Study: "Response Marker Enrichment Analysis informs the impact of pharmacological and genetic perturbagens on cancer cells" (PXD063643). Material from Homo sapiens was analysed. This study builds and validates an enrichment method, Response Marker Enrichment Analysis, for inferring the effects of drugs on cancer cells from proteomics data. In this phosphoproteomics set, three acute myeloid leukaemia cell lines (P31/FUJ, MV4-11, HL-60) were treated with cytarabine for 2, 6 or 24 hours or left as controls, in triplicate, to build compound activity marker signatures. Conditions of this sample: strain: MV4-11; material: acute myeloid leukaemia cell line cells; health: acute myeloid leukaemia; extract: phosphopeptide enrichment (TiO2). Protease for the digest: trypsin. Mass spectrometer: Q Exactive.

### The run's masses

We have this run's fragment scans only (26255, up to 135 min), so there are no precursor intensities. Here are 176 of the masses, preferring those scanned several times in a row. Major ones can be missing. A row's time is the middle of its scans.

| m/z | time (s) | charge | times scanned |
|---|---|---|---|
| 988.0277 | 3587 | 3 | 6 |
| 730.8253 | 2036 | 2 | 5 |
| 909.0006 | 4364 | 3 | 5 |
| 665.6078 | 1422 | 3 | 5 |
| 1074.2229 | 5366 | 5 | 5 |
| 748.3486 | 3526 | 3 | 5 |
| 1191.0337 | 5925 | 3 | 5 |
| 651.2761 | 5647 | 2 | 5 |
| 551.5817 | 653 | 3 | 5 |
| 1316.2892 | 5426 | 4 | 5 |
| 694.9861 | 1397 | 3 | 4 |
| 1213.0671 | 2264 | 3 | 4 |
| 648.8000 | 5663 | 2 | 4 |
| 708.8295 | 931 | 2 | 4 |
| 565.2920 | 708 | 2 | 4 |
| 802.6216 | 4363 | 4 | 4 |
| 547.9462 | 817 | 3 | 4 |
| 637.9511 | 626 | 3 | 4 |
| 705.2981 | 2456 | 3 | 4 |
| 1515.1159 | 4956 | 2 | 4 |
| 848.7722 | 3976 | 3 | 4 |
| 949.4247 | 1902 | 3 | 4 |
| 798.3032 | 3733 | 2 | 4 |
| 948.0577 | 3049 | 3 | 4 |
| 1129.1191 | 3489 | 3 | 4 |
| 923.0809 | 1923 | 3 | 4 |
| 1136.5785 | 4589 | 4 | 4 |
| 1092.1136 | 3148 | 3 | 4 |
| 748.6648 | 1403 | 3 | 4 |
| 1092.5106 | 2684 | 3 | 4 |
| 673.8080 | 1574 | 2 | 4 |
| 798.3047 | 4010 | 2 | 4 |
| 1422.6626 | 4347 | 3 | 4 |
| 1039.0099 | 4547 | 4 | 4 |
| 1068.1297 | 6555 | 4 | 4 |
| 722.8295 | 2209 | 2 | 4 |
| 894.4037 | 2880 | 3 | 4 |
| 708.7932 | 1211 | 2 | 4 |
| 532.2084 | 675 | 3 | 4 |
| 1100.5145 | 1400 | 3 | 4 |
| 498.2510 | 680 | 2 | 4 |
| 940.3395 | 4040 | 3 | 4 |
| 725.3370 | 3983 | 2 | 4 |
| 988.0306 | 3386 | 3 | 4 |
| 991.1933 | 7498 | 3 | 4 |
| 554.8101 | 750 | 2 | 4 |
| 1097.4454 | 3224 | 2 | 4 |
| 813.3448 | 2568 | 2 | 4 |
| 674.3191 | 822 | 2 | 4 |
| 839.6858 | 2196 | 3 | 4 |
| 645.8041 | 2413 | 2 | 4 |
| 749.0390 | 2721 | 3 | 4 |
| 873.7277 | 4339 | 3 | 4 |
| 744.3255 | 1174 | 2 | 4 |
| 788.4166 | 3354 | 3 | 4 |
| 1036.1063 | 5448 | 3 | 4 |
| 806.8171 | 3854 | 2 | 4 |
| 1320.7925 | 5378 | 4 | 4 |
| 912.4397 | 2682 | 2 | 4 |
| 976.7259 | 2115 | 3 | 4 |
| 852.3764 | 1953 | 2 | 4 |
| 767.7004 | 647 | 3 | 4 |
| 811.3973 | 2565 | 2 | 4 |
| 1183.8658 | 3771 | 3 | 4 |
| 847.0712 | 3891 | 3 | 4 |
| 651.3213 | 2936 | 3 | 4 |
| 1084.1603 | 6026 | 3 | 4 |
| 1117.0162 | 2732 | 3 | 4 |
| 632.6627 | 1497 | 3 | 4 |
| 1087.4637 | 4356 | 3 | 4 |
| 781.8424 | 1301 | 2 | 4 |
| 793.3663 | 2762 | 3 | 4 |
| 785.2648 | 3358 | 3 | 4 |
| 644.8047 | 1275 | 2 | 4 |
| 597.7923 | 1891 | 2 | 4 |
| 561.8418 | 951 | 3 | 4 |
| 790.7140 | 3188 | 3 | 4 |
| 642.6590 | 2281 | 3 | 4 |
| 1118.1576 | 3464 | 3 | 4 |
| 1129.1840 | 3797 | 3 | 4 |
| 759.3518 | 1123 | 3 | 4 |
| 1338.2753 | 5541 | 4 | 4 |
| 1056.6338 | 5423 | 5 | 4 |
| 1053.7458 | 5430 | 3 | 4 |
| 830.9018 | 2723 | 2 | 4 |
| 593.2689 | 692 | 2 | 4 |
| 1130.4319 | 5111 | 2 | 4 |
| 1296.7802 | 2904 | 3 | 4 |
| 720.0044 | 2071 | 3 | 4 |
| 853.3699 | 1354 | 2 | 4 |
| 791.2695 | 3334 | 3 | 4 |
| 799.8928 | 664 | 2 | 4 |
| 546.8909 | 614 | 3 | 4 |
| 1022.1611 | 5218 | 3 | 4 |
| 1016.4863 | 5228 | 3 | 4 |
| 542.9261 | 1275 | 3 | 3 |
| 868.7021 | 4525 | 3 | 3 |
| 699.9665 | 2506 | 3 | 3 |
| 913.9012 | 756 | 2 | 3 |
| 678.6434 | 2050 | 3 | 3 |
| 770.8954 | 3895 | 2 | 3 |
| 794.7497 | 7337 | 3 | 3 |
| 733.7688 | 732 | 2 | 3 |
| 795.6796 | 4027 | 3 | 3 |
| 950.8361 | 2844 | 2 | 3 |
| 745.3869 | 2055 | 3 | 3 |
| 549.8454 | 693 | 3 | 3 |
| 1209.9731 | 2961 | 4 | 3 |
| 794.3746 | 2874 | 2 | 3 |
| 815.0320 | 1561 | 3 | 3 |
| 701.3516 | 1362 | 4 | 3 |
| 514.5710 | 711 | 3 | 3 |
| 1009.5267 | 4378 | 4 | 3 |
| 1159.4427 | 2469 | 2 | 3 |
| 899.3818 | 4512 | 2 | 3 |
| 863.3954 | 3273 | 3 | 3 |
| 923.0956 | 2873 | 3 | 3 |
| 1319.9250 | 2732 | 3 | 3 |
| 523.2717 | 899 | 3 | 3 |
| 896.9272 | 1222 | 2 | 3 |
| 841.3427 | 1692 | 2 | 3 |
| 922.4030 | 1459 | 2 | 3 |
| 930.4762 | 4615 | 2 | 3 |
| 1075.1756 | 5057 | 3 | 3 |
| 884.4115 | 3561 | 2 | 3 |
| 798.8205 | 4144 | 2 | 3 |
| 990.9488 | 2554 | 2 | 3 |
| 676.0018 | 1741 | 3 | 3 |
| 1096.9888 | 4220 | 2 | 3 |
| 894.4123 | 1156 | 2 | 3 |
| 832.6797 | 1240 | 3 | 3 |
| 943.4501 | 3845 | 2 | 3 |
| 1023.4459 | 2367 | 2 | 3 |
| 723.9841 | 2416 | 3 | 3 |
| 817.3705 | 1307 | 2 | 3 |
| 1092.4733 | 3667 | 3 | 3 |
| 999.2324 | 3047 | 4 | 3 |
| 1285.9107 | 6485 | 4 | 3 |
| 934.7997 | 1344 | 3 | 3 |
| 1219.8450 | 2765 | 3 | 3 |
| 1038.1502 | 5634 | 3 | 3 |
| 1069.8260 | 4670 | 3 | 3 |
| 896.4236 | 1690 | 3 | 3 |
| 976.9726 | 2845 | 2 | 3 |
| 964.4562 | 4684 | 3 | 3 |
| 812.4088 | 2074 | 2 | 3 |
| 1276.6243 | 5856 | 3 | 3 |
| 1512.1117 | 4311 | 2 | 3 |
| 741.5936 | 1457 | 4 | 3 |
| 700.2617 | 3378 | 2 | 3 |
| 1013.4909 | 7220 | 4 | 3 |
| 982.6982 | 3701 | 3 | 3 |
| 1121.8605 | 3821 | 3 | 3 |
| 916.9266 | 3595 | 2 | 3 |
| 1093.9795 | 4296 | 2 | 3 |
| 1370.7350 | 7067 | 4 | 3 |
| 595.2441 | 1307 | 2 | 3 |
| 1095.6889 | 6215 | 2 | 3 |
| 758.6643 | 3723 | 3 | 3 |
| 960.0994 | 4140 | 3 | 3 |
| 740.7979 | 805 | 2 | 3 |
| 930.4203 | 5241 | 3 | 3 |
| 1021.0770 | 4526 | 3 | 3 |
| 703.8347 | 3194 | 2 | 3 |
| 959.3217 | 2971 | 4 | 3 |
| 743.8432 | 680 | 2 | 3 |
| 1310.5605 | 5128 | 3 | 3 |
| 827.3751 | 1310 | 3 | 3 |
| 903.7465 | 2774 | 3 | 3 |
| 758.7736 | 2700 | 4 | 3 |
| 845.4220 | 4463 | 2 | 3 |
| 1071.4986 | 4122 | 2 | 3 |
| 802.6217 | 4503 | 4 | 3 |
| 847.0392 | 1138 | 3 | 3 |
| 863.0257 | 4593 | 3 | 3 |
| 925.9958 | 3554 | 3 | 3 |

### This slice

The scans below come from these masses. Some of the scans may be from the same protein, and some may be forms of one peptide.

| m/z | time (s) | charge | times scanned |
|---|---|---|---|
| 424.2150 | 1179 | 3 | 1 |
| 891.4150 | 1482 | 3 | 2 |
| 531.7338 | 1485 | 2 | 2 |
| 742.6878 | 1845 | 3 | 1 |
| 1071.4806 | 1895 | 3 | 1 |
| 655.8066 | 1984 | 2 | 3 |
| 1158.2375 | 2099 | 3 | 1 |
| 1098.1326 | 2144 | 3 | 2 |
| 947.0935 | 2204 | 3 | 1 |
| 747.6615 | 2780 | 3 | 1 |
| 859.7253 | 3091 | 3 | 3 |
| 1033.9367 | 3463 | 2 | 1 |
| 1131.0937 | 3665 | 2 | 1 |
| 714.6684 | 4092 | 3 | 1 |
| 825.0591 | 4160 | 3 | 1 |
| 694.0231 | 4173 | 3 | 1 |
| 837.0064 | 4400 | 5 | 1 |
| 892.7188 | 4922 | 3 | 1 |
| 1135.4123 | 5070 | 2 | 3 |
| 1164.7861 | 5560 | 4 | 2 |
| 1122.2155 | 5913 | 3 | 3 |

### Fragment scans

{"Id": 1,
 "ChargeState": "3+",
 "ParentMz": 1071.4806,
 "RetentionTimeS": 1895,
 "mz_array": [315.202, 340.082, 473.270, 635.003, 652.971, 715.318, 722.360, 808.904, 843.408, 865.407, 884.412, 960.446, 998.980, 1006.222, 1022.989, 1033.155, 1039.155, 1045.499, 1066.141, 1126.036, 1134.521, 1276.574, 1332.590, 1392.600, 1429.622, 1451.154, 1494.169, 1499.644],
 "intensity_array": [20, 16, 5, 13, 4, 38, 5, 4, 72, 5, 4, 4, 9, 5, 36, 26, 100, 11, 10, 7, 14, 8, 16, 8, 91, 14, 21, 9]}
Best candidate: KSSFNVSDVARPEAAGS(ph)PPEEGGC(cam)TEGTPAK (uncertain, 55%)
Protein: Rho GTPase-activating protein 45 (ARHGAP45, Q92619), if the peptide is right
Ion assignments:
y3: 315.202
y5: 473.270
y14²⁺: 715.318
b16²⁺: 808.904
b17-H3PO4²⁺: 843.408
b8: 865.407
y13: 1332.590
y14: 1429.622

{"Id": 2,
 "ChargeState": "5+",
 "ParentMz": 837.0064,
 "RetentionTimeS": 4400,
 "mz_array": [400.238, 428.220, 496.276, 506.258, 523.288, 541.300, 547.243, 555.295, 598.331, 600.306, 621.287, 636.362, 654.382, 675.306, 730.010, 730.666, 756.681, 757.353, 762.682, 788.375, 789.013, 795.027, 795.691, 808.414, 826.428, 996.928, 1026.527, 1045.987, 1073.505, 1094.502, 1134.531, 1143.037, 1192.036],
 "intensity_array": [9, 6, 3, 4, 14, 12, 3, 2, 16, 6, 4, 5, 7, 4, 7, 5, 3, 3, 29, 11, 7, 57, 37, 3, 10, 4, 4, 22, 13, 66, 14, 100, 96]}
Best candidate: EALNIIGDISTSTVSTPVPPPVDDTWLQSASSHS(ph)PTPQR (uncertain, 55%) or EALNIIGDISTSTVSTPVPPPVDDTWLQSASS(ph)HSPTPQR (outside chance, 10%) or EALNIIGDISTSTVSTPVPPPVDDTWLQSAS(ph)SHSPTPQR (outside chance, 10%) or EALNIIGDISTSTVSTPVPPPVDDTWLQS(ph)ASSHSPTPQR (outside chance, 5%)
The peaks do not settle the modification site.
Protein: Dynamin-2 (DNM2, P50570)
Ion assignments, assuming the first:
y3: 400.238
b4: 428.220
internal-PPPVD: 506.258
b5-H2O: 523.288
b5: 541.300
y5: 598.331
internal-PPPVDD: 621.287
b6-H2O: 636.362
b6: 654.382
y20³⁺: 762.682
y21³⁺: 795.027
b8-H2O: 808.414
b8: 826.428
y17²⁺: 996.928
y19-H3PO4²⁺: 1045.987
y21-H3PO4²⁺: 1143.037
y21²⁺: 1192.036

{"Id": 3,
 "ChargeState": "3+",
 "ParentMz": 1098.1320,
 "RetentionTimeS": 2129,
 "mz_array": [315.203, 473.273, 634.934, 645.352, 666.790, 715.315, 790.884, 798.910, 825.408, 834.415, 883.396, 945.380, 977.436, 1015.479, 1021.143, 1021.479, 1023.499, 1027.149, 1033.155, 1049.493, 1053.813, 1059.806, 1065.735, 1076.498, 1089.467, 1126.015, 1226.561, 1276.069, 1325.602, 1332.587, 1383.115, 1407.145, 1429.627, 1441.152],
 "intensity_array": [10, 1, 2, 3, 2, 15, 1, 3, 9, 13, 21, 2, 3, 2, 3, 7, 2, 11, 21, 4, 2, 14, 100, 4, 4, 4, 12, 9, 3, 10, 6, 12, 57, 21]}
Best candidate: KS(ph)SFNVSDVARPEAAGS(ph)PPEEGGC(cam)TEGTPAK (uncertain, 40%) or KSS(ph)FNVSDVARPEAAGS(ph)PPEEGGC(cam)TEGTPAK (outside chance, 35%) or KSSFNVS(ph)DVARPEAAGS(ph)PPEEGGC(cam)TEGTPAK (outside chance, 10%)
The peaks do not settle the modification site.
Protein: Rho GTPase-activating protein 45 (ARHGAP45, Q92619)
Ion assignments, assuming the first:
y3: 315.203
y5: 473.273
y13²⁺: 666.790
y14²⁺: 715.315
b17-H3PO4²⁺: 883.396
b8: 945.380
y10: 977.436
y21²⁺: 1089.467
y25-H3PO4²⁺: 1226.561
y13: 1332.587
y14: 1429.627

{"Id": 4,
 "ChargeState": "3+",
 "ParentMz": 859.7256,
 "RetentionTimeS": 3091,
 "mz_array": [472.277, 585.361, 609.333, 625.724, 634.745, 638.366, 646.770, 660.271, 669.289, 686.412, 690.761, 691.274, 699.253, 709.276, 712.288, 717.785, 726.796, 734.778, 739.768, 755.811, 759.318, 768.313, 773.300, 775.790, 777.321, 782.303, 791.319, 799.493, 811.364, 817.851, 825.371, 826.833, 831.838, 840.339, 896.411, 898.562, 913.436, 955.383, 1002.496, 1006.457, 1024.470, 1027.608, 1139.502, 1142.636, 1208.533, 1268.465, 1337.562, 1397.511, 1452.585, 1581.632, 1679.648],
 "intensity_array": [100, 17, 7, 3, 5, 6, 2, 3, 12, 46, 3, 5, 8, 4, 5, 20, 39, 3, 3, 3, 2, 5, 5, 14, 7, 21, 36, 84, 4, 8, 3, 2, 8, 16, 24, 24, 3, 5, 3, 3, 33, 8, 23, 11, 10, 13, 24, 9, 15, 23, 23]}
Best candidate: ALSSLHGDDQDS(ph)EDEVLTIPEVK (secure, 99%)
Protein: Cation-independent mannose-6-phosphate receptor (IGF2R, P11717)
Ion assignments:
b5: 472.277
y5: 585.361
b6: 609.333
b13-H3PO4²⁺: 669.289
y6: 686.412
b13-H2O²⁺: 709.276
b14-H3PO4²⁺: 726.796
b14²⁺: 775.790
b15-H3PO4²⁺: 791.319
y7: 799.493
b9: 896.411
y8: 898.562
b10-H2O: 1006.457
b10: 1024.470
y9: 1027.608
b11: 1139.502
y10: 1142.636
b12-H3PO4: 1208.533
b13-H3PO4: 1337.562
b14-H3PO4: 1452.585
b15-H3PO4: 1581.632

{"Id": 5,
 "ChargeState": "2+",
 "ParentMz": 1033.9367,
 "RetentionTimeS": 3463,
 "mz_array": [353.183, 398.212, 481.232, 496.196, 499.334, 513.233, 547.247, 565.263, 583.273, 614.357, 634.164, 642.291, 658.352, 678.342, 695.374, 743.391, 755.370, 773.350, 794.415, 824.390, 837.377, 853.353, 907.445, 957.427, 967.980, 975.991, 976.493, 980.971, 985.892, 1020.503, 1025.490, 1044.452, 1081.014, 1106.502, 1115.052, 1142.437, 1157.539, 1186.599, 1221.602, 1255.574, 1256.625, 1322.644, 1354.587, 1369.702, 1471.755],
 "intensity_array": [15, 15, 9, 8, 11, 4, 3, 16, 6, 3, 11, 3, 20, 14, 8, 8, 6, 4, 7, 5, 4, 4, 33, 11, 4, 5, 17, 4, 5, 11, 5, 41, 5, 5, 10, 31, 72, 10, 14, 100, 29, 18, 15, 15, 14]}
Best candidate: unassigned

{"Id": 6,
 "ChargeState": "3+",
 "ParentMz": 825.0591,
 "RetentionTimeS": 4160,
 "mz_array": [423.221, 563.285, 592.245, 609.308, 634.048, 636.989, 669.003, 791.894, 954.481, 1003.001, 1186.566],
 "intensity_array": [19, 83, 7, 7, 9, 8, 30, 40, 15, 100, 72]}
Best candidate: TS(ph)SLPPLDWPLPAHFGQC(cam)ELK (outside chance, 25%) or TSS(ph)LPPLDWPLPAHFGQC(cam)ELK (outside chance, 15%) or T(ph)SSLPPLDWPLPAHFGQC(cam)ELK (outside chance, 15%)
The peaks do not settle the modification site.
Protein: Nuclear factor of activated T-cells, cytoplasmic 3 (NFATC3, Q12968), if the peptide is right
Ion assignments, assuming the first:
internal-PPLD: 423.221
y13²⁺: 791.894
y16²⁺: 954.481
y17²⁺: 1003.001
y10: 1186.566

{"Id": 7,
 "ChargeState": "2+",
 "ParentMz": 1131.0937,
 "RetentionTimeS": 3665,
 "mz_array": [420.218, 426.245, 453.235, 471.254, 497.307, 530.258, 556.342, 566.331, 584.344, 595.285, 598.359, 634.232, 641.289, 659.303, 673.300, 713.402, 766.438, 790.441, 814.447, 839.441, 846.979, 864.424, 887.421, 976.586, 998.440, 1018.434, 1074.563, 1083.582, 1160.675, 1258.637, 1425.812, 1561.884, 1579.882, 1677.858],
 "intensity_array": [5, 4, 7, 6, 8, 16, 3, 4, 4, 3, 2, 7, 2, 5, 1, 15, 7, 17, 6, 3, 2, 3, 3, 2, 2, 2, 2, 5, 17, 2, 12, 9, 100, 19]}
Best candidate: AGGTALLPGPPAPSPLPATPLS(ph)AK (probable, 85%)
Protein: Rho guanine nucleotide exchange factor 18 (ARHGEF18, Q6ZSZ5)
Ion assignments:
b6: 471.254
y5-H3PO4: 497.307
a7: 556.342
b7-H2O: 566.331
b7: 584.344
y5: 595.285
y6-H3PO4: 598.359
y15-H3PO4²⁺: 713.402
y8-H3PO4: 766.438
y17-H3PO4²⁺: 790.441
y17²⁺: 839.441
y18-H3PO4²⁺: 846.979
y8: 864.424
y10-H3PO4: 976.586
y10: 1074.563
y12-H3PO4: 1160.675
y12: 1258.637
y15-H3PO4: 1425.812
y17-H3PO4: 1579.882
y17: 1677.858

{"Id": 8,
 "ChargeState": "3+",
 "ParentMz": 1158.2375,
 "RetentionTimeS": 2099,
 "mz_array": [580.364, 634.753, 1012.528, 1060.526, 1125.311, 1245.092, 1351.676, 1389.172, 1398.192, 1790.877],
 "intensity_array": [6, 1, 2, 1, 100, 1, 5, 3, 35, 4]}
Best candidate: LLRQS(ph)PPLPGREEEPGLGDSGIQSTPGSGHAPR (uncertain, 60%)
Protein: Palmitoyltransferase ZDHHC5 (ZDHHC5, Q9C0B5), if the peptide is right
Ion assignments:
b5-H3PO4: 580.364
b19-H3PO4²⁺: 1012.528
b23-H2O²⁺: 1245.092
y14: 1351.676
y28-H2O²⁺: 1389.172
y28²⁺: 1398.192
y19: 1790.877

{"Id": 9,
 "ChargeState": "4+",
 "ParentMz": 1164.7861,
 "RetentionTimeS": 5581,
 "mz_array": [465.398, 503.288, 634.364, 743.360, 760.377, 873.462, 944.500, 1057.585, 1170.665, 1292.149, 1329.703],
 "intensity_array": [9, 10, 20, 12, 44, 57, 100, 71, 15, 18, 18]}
Best candidate: EFLEPDS(ph)WETLDQQQFFTEEELKEYENIIALQENELK at M+1 (outside chance, 20%) or EFLEPDSWETLDQQQFFT(ph)EEELKEYENIIALQENELK at M+1 (outside chance, 10%) or EFLEPDSWET(ph)LDQQQFFTEEELKEYENIIALQENELK at M+1 (outside chance, 10%) or EFLEPDS(ph)WETLDQQQFFTEEELKEYEN(deam)IIALQENELK (outside chance, 10%)
Protein: Nucleobindin-2 (NUCB2, P80303), if the peptide is right
Ion assignments, assuming the first:
y6-NH3: 743.360
y6: 760.377
y7: 873.462
y8: 944.500
y9: 1057.585
y10: 1170.665

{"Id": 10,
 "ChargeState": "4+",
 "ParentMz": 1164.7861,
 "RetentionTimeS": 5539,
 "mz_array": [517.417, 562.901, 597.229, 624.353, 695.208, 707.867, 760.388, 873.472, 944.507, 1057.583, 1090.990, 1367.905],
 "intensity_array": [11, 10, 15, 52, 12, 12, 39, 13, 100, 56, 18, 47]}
Best candidate: EFLEPDS(ph)WETLDQQQFFTEEELKEYENIIALQENELK at M+1 (outside chance, 15%) or EFLEPDSWETLDQQQFFTEEELKEY(ph)ENIIALQENELK at M+1 (outside chance, 15%) or EFLEPDSWET(ph)LDQQQFFTEEELKEYENIIALQENELK at M+1 (outside chance, 10%) or EFLEPDSWETLDQQQFFT(ph)EEELKEYENIIALQENELK at M+1 (outside chance, 10%)
The peaks do not settle the modification site.
Protein: Nucleobindin-2 (NUCB2, P80303), if the peptide is right
Ion assignments, assuming the first:
internal-PDS(ph)WE: 695.208
y6: 760.388
y7: 873.472
y8: 944.507
y9: 1057.583

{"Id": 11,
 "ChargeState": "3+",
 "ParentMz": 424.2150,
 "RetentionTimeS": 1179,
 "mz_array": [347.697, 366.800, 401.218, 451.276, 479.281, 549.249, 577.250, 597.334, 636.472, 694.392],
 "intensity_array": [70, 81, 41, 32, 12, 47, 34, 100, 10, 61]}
Best candidate: RGS(ph)PVPPVPER (probable, 90%)
Protein: Protein FAM83H (FAM83H, Q6ZRV2)
Ion assignments:
y6²⁺: 347.697
y3: 401.218
b5-H3PO4: 479.281
y10-NH3²⁺: 549.249
b5: 577.250
y5: 597.334
y6: 694.392

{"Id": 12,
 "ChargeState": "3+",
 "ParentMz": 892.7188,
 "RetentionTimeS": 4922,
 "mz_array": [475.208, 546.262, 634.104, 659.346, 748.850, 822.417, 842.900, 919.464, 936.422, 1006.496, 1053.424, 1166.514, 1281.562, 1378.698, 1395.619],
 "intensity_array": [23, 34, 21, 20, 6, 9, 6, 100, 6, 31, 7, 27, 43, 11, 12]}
Best candidate: S(ph)VSSM(ox)SEFESLLDC(cam)SPYLAGGDAR at M+2 (outside chance, 20%) or SVSS(ph)M(ox)SEFESLLDC(cam)SPYLAGGDAR at M+2 (outside chance, 20%) or SVS(ph)SM(ox)SEFESLLDC(cam)SPYLAGGDAR at M+2 (outside chance, 15%) or SVSSM(ox)SEFES(ph)LLDC(cam)SPYLAGGDAR at M+2 (outside chance, 15%)
The peaks do not settle the modification site.
Protein: Microtubule cross-linking factor 2 (MTCL2, O94964), if the peptide is right
Ion assignments, assuming the first:
y6: 546.262
y7: 659.346
y8: 822.417
y9: 919.464
y10: 1006.496
y11: 1166.514
y12: 1281.562

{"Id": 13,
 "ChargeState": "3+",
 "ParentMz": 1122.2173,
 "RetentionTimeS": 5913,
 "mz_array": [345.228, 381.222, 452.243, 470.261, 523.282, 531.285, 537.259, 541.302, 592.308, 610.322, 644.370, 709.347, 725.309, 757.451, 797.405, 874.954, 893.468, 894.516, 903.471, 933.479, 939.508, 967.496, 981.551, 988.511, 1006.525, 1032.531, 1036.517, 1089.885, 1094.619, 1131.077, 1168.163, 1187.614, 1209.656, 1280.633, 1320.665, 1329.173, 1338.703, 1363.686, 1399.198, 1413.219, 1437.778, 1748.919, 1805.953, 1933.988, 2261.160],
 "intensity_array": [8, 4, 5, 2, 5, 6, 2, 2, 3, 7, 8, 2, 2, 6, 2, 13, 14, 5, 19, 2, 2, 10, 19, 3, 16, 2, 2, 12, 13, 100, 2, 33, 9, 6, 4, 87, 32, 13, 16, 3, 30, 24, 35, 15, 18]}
Best candidate: SPLTAAS(ph)PGELPTEGAGPDVVEDISHLLADVAR (secure, 99%)
Protein: Rho GTPase-activating protein 45 (ARHGAP45, Q92619)
Ion assignments:
y3: 345.228
b5-H2O: 452.243
b5: 470.261
b6-H2O: 523.282
y5: 531.285
b6: 541.302
b7-H3PO4: 610.322
y6: 644.370
y7: 757.451
y16²⁺: 874.954
y8: 894.516
y17²⁺: 903.471
y19²⁺: 967.496
y9: 981.551
b11-H3PO4: 1006.525
y10: 1094.619
y22²⁺: 1131.077
y23²⁺: 1187.614
y11: 1209.656
y25²⁺: 1280.633
y12-H2O: 1320.665
y26²⁺: 1329.173
y12: 1338.703
y27-H3PO4²⁺: 1363.686
y28-H3PO4²⁺: 1399.198
y13: 1437.778
y16: 1748.919
y17: 1805.953
y19: 1933.988
y22: 2261.160

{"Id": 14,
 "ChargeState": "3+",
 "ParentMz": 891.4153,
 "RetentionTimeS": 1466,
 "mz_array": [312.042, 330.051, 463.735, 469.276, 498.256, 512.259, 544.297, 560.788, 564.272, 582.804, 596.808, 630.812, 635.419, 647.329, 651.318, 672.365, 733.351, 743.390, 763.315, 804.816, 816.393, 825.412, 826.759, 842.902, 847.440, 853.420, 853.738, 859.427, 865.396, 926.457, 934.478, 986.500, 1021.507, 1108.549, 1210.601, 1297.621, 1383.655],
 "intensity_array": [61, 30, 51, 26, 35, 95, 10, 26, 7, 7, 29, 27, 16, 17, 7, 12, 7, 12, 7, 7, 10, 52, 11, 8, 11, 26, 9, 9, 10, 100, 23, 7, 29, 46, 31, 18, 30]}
Best candidate: GVHIHQAGGS(ph)PPASSTSSSSLTNDVAK (secure, 98%)
Protein: Regulatory-associated protein of mTOR (RPTOR, Q8N122)
Ion assignments:
b10-H3PO4²⁺: 463.735
b11-H3PO4²⁺: 512.259
b5: 544.297
b12-H3PO4²⁺: 560.788
y6: 647.329
b6: 672.365
b7: 743.390
y17-NH3²⁺: 816.393
y8: 847.440
b10-H3PO4: 926.457
y9: 934.478
y10: 1021.507
y11: 1108.549
y14: 1383.655

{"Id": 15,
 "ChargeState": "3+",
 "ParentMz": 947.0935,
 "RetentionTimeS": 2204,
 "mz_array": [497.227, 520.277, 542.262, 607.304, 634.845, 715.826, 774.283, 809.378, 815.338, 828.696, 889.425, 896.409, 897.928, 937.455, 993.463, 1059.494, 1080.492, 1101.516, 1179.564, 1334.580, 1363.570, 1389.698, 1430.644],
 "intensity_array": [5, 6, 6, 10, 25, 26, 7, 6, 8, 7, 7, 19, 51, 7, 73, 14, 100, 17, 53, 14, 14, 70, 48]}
Best candidate: SHSTGGLQDTGNQS(ph)PLVSPSAMSSSAAGK (uncertain, 60%) or S(ph)HSTGGLQDTGNQSPLVSPSAMSSSAAGK (outside chance, 15%) or SHS(ph)TGGLQDTGNQSPLVSPSAMSSSAAGK (outside chance, 10%)
The peaks do not settle the modification site.
Protein: Neuron navigator 3 (NAV3, Q8IVL0), if the peptide is right
Ion assignments, assuming the first:
y7: 607.304
y9: 809.378
y10: 896.409
y11: 993.463
y12: 1080.492
y13: 1179.564
y15: 1389.698

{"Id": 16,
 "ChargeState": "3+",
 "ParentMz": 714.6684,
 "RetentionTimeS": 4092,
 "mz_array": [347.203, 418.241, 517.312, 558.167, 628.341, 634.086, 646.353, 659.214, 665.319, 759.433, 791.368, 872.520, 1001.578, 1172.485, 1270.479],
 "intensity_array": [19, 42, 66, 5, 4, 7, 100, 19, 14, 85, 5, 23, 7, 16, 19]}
Best candidate: S(ph)VDLVTDSDEEILEVATAR (uncertain, 40%) or SVDLVTDS(ph)DEEILEVATAR (outside chance, 30%) or SVDLVT(ph)DSDEEILEVATAR (outside chance, 20%)
The peaks do not settle the modification site.
Protein: NFATC2-interacting protein (NFATC2IP, Q8NCF5)
Ion assignments, assuming the first:
y3: 347.203
y4: 418.241
y5: 517.312
y6-H2O: 628.341
y6: 646.353
y7: 759.433
y8: 872.520
y9: 1001.578
b11-H3PO4: 1172.485
b11: 1270.479

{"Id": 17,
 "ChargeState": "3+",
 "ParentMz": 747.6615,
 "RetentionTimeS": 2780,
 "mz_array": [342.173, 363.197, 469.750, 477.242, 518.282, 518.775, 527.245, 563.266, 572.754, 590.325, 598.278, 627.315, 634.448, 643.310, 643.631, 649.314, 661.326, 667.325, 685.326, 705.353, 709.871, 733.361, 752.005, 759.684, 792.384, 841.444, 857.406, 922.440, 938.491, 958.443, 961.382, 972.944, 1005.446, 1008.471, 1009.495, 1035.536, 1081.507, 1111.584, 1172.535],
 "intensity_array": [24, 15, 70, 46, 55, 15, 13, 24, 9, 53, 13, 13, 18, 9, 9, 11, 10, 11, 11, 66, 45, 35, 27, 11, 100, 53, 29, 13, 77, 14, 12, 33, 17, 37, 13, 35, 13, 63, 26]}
Best candidate: LSPPSSSAASSYS(ph)FSDLNSTR (favoured, 75%)
Protein: Emerin (EMD, P50402), if the peptide is right
Ion assignments:
y3: 363.197
y4: 477.242
internal-PPSSSA: 527.245
y5: 590.325
y6: 705.353
y7: 792.384
y9-H3PO4: 1008.471

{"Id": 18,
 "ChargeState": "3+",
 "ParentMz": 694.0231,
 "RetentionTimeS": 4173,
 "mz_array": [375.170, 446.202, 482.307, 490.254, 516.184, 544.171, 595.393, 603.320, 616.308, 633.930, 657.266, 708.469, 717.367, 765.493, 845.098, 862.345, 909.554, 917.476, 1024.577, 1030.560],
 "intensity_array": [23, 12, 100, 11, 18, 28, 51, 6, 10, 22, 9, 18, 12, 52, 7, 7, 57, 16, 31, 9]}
Best candidate: EPS(ph)PALGPNLDGSGLLPRPI (probable, 90%)
Protein: E3 ubiquitin-protein ligase TRIM56 (TRIM56, Q9BRZ2)
Ion assignments:
y4: 482.307
b5-H2O: 544.171
y5: 595.393
b6-H2O: 657.266
y6: 708.469
y7: 765.493
y9: 909.554
y10: 1024.577

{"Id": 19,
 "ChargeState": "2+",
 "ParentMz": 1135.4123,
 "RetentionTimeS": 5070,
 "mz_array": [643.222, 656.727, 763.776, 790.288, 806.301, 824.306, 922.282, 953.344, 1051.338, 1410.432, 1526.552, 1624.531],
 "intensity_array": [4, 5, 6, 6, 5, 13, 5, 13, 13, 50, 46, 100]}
Best candidate: not identified

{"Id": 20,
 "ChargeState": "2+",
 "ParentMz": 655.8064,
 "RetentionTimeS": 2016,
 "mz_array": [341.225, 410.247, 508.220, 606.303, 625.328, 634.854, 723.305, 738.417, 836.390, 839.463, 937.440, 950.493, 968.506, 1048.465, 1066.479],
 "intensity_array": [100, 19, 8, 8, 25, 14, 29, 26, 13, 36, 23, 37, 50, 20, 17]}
Best candidate: MLETLSQS(ph)PPK (secure, 98%)
Protein: Poly(rC)-binding protein 2 (PCBP2, Q15366)
Ion assignments:
y3: 341.225
y4-H3PO4: 410.247
y4: 508.220
y6-H3PO4: 625.328
y6: 723.305
y7-H3PO4: 738.417
y7: 836.390
y8-H3PO4: 839.463
y8: 937.440
y9-H3PO4: 968.506
y9-H2O: 1048.465
y9: 1066.479

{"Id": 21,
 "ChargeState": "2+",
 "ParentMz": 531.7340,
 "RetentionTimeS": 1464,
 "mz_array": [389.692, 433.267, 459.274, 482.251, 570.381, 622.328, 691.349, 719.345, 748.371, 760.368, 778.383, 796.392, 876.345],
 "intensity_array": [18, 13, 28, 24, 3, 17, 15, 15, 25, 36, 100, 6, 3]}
Best candidate: SVSS(ph)YGNIR (probable, 85%) or SVS(ph)SYGNIR (outside chance, 10%)
The peaks do not settle the modification site.
Protein: Regulatory-associated protein of mTOR (RPTOR, Q8N122)
Ion assignments, assuming the first:
y7-H3PO4²⁺: 389.692
y4: 459.274
y5: 622.328
y6-H3PO4: 691.349
y7-H3PO4: 778.383
y7: 876.345

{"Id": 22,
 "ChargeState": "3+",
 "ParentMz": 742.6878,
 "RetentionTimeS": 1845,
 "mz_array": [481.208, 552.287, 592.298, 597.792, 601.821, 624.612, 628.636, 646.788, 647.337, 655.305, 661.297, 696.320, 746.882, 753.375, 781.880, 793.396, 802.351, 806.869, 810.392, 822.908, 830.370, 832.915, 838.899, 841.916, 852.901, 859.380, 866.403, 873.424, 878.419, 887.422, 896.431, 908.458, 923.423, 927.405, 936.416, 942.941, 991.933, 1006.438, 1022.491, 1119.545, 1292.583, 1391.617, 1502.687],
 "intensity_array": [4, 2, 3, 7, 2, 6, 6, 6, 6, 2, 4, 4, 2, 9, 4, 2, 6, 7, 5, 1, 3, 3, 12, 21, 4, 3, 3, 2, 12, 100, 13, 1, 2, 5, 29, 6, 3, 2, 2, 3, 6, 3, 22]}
Best candidate: LLQPGGGPDVGTGAPRPGC(cam)S(ph)PR (probable, 90%)
Protein: Torsin-4A (TOR4A, Q9NXH8)
Ion assignments:
internal-PGGGPD: 481.208
y12-H3PO4²⁺: 597.792
y19³⁺: 624.612
y12²⁺: 646.788
y13-H3PO4²⁺: 647.337
y6-H3PO4: 655.305
y13²⁺: 696.320
y15-H3PO4²⁺: 753.375
y16-H3PO4²⁺: 781.880
y15²⁺: 802.351
y17-H3PO4²⁺: 810.392
y18-H3PO4²⁺: 838.899
y17²⁺: 859.380
y19-H3PO4²⁺: 887.422
y8-H3PO4: 908.458
y19-H2O²⁺: 927.405
y19²⁺: 936.416
y20-NH3²⁺: 991.933
y8: 1006.438
y13: 1391.617

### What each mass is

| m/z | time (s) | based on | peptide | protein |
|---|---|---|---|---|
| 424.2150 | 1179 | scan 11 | RGS(ph)PVPPVPER | FAM83H |
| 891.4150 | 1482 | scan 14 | GVHIHQAGGS(ph)PPASSTSSSSLTNDVAK | RPTOR |
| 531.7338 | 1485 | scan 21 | SVSS(ph)YGNIR (site uncertain) | RPTOR |
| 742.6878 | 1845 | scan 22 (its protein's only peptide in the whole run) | LLQPGGGPDVGTGAPRPGC(cam)S(ph)PR | TOR4A (rests on one peptide) |
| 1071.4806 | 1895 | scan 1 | KSSFNVSDVARPEAAGS(ph)PPEEGGC(cam)TEGTPAK (uncertain) | ARHGAP45, if the peptide is right |
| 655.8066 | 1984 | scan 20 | MLETLSQS(ph)PPK | PCBP2 |
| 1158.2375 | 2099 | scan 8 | LLRQS(ph)PPLPGREEEPGLGDSGIQSTPGSGHAPR (uncertain) | ZDHHC5, if the peptide is right |
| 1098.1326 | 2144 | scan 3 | KS(ph)SFNVSDVARPEAAGS(ph)PPEEGGC(cam)TEGTPAK (site uncertain) | ARHGAP45 |
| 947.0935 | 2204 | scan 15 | SHSTGGLQDTGNQS(ph)PLVSPSAMSSSAAGK (uncertain) | NAV3, if the peptide is right |
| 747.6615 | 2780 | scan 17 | LSPPSSSAASSYS(ph)FSDLNSTR (uncertain) | EMD, if the peptide is right |
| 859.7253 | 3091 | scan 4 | ALSSLHGDDQDS(ph)EDEVLTIPEVK | IGF2R |
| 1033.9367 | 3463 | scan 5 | unlabelled | - |
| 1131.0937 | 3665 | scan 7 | AGGTALLPGPPAPSPLPATPLS(ph)AK | ARHGEF18 |
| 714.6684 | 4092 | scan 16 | S(ph)VDLVTDSDEEILEVATAR (site uncertain) | NFATC2IP |
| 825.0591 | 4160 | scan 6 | TS(ph)SLPPLDWPLPAHFGQC(cam)ELK (only a guess) | NFATC3, if the peptide is right |
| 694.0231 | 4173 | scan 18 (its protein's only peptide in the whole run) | EPS(ph)PALGPNLDGSGLLPRPI | TRIM56 (rests on one peptide) |
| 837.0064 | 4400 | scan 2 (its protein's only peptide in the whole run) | EALNIIGDISTSTVSTPVPPPVDDTWLQSASSHS(ph)PTPQR (site uncertain) | DNM2 (rests on one peptide) |
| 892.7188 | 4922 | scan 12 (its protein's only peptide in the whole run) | S(ph)VSSM(ox)SEFESLLDC(cam)SPYLAGGDAR at M+2 (only a guess) | MTCL2, if the peptide is right (rests on one peptide) |
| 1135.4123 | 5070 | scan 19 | unlabelled | - |
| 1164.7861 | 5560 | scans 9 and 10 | EFLEPDS(ph)WETLDQQQFFTEEELKEYENIIALQENELK at M+1 (only a guess) | NUCB2, if the peptide is right |
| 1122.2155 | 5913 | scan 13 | SPLTAAS(ph)PGELPTEGAGPDVVEDISHLLADVAR | ARHGAP45 |

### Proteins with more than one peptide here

- Scans 3 and 13: 2 peptides of Rho GTPase-activating protein 45 (ARHGAP45, Q92619). These scans cover residues 93-125 and 576-606 of its 1136 residues. Scan 1 may belong here too.
- Scans 14 and 21: 2 peptides of Regulatory-associated protein of mTOR (RPTOR, Q8N122). These scans cover residues 719-727 and 868-894 of its 1335 residues.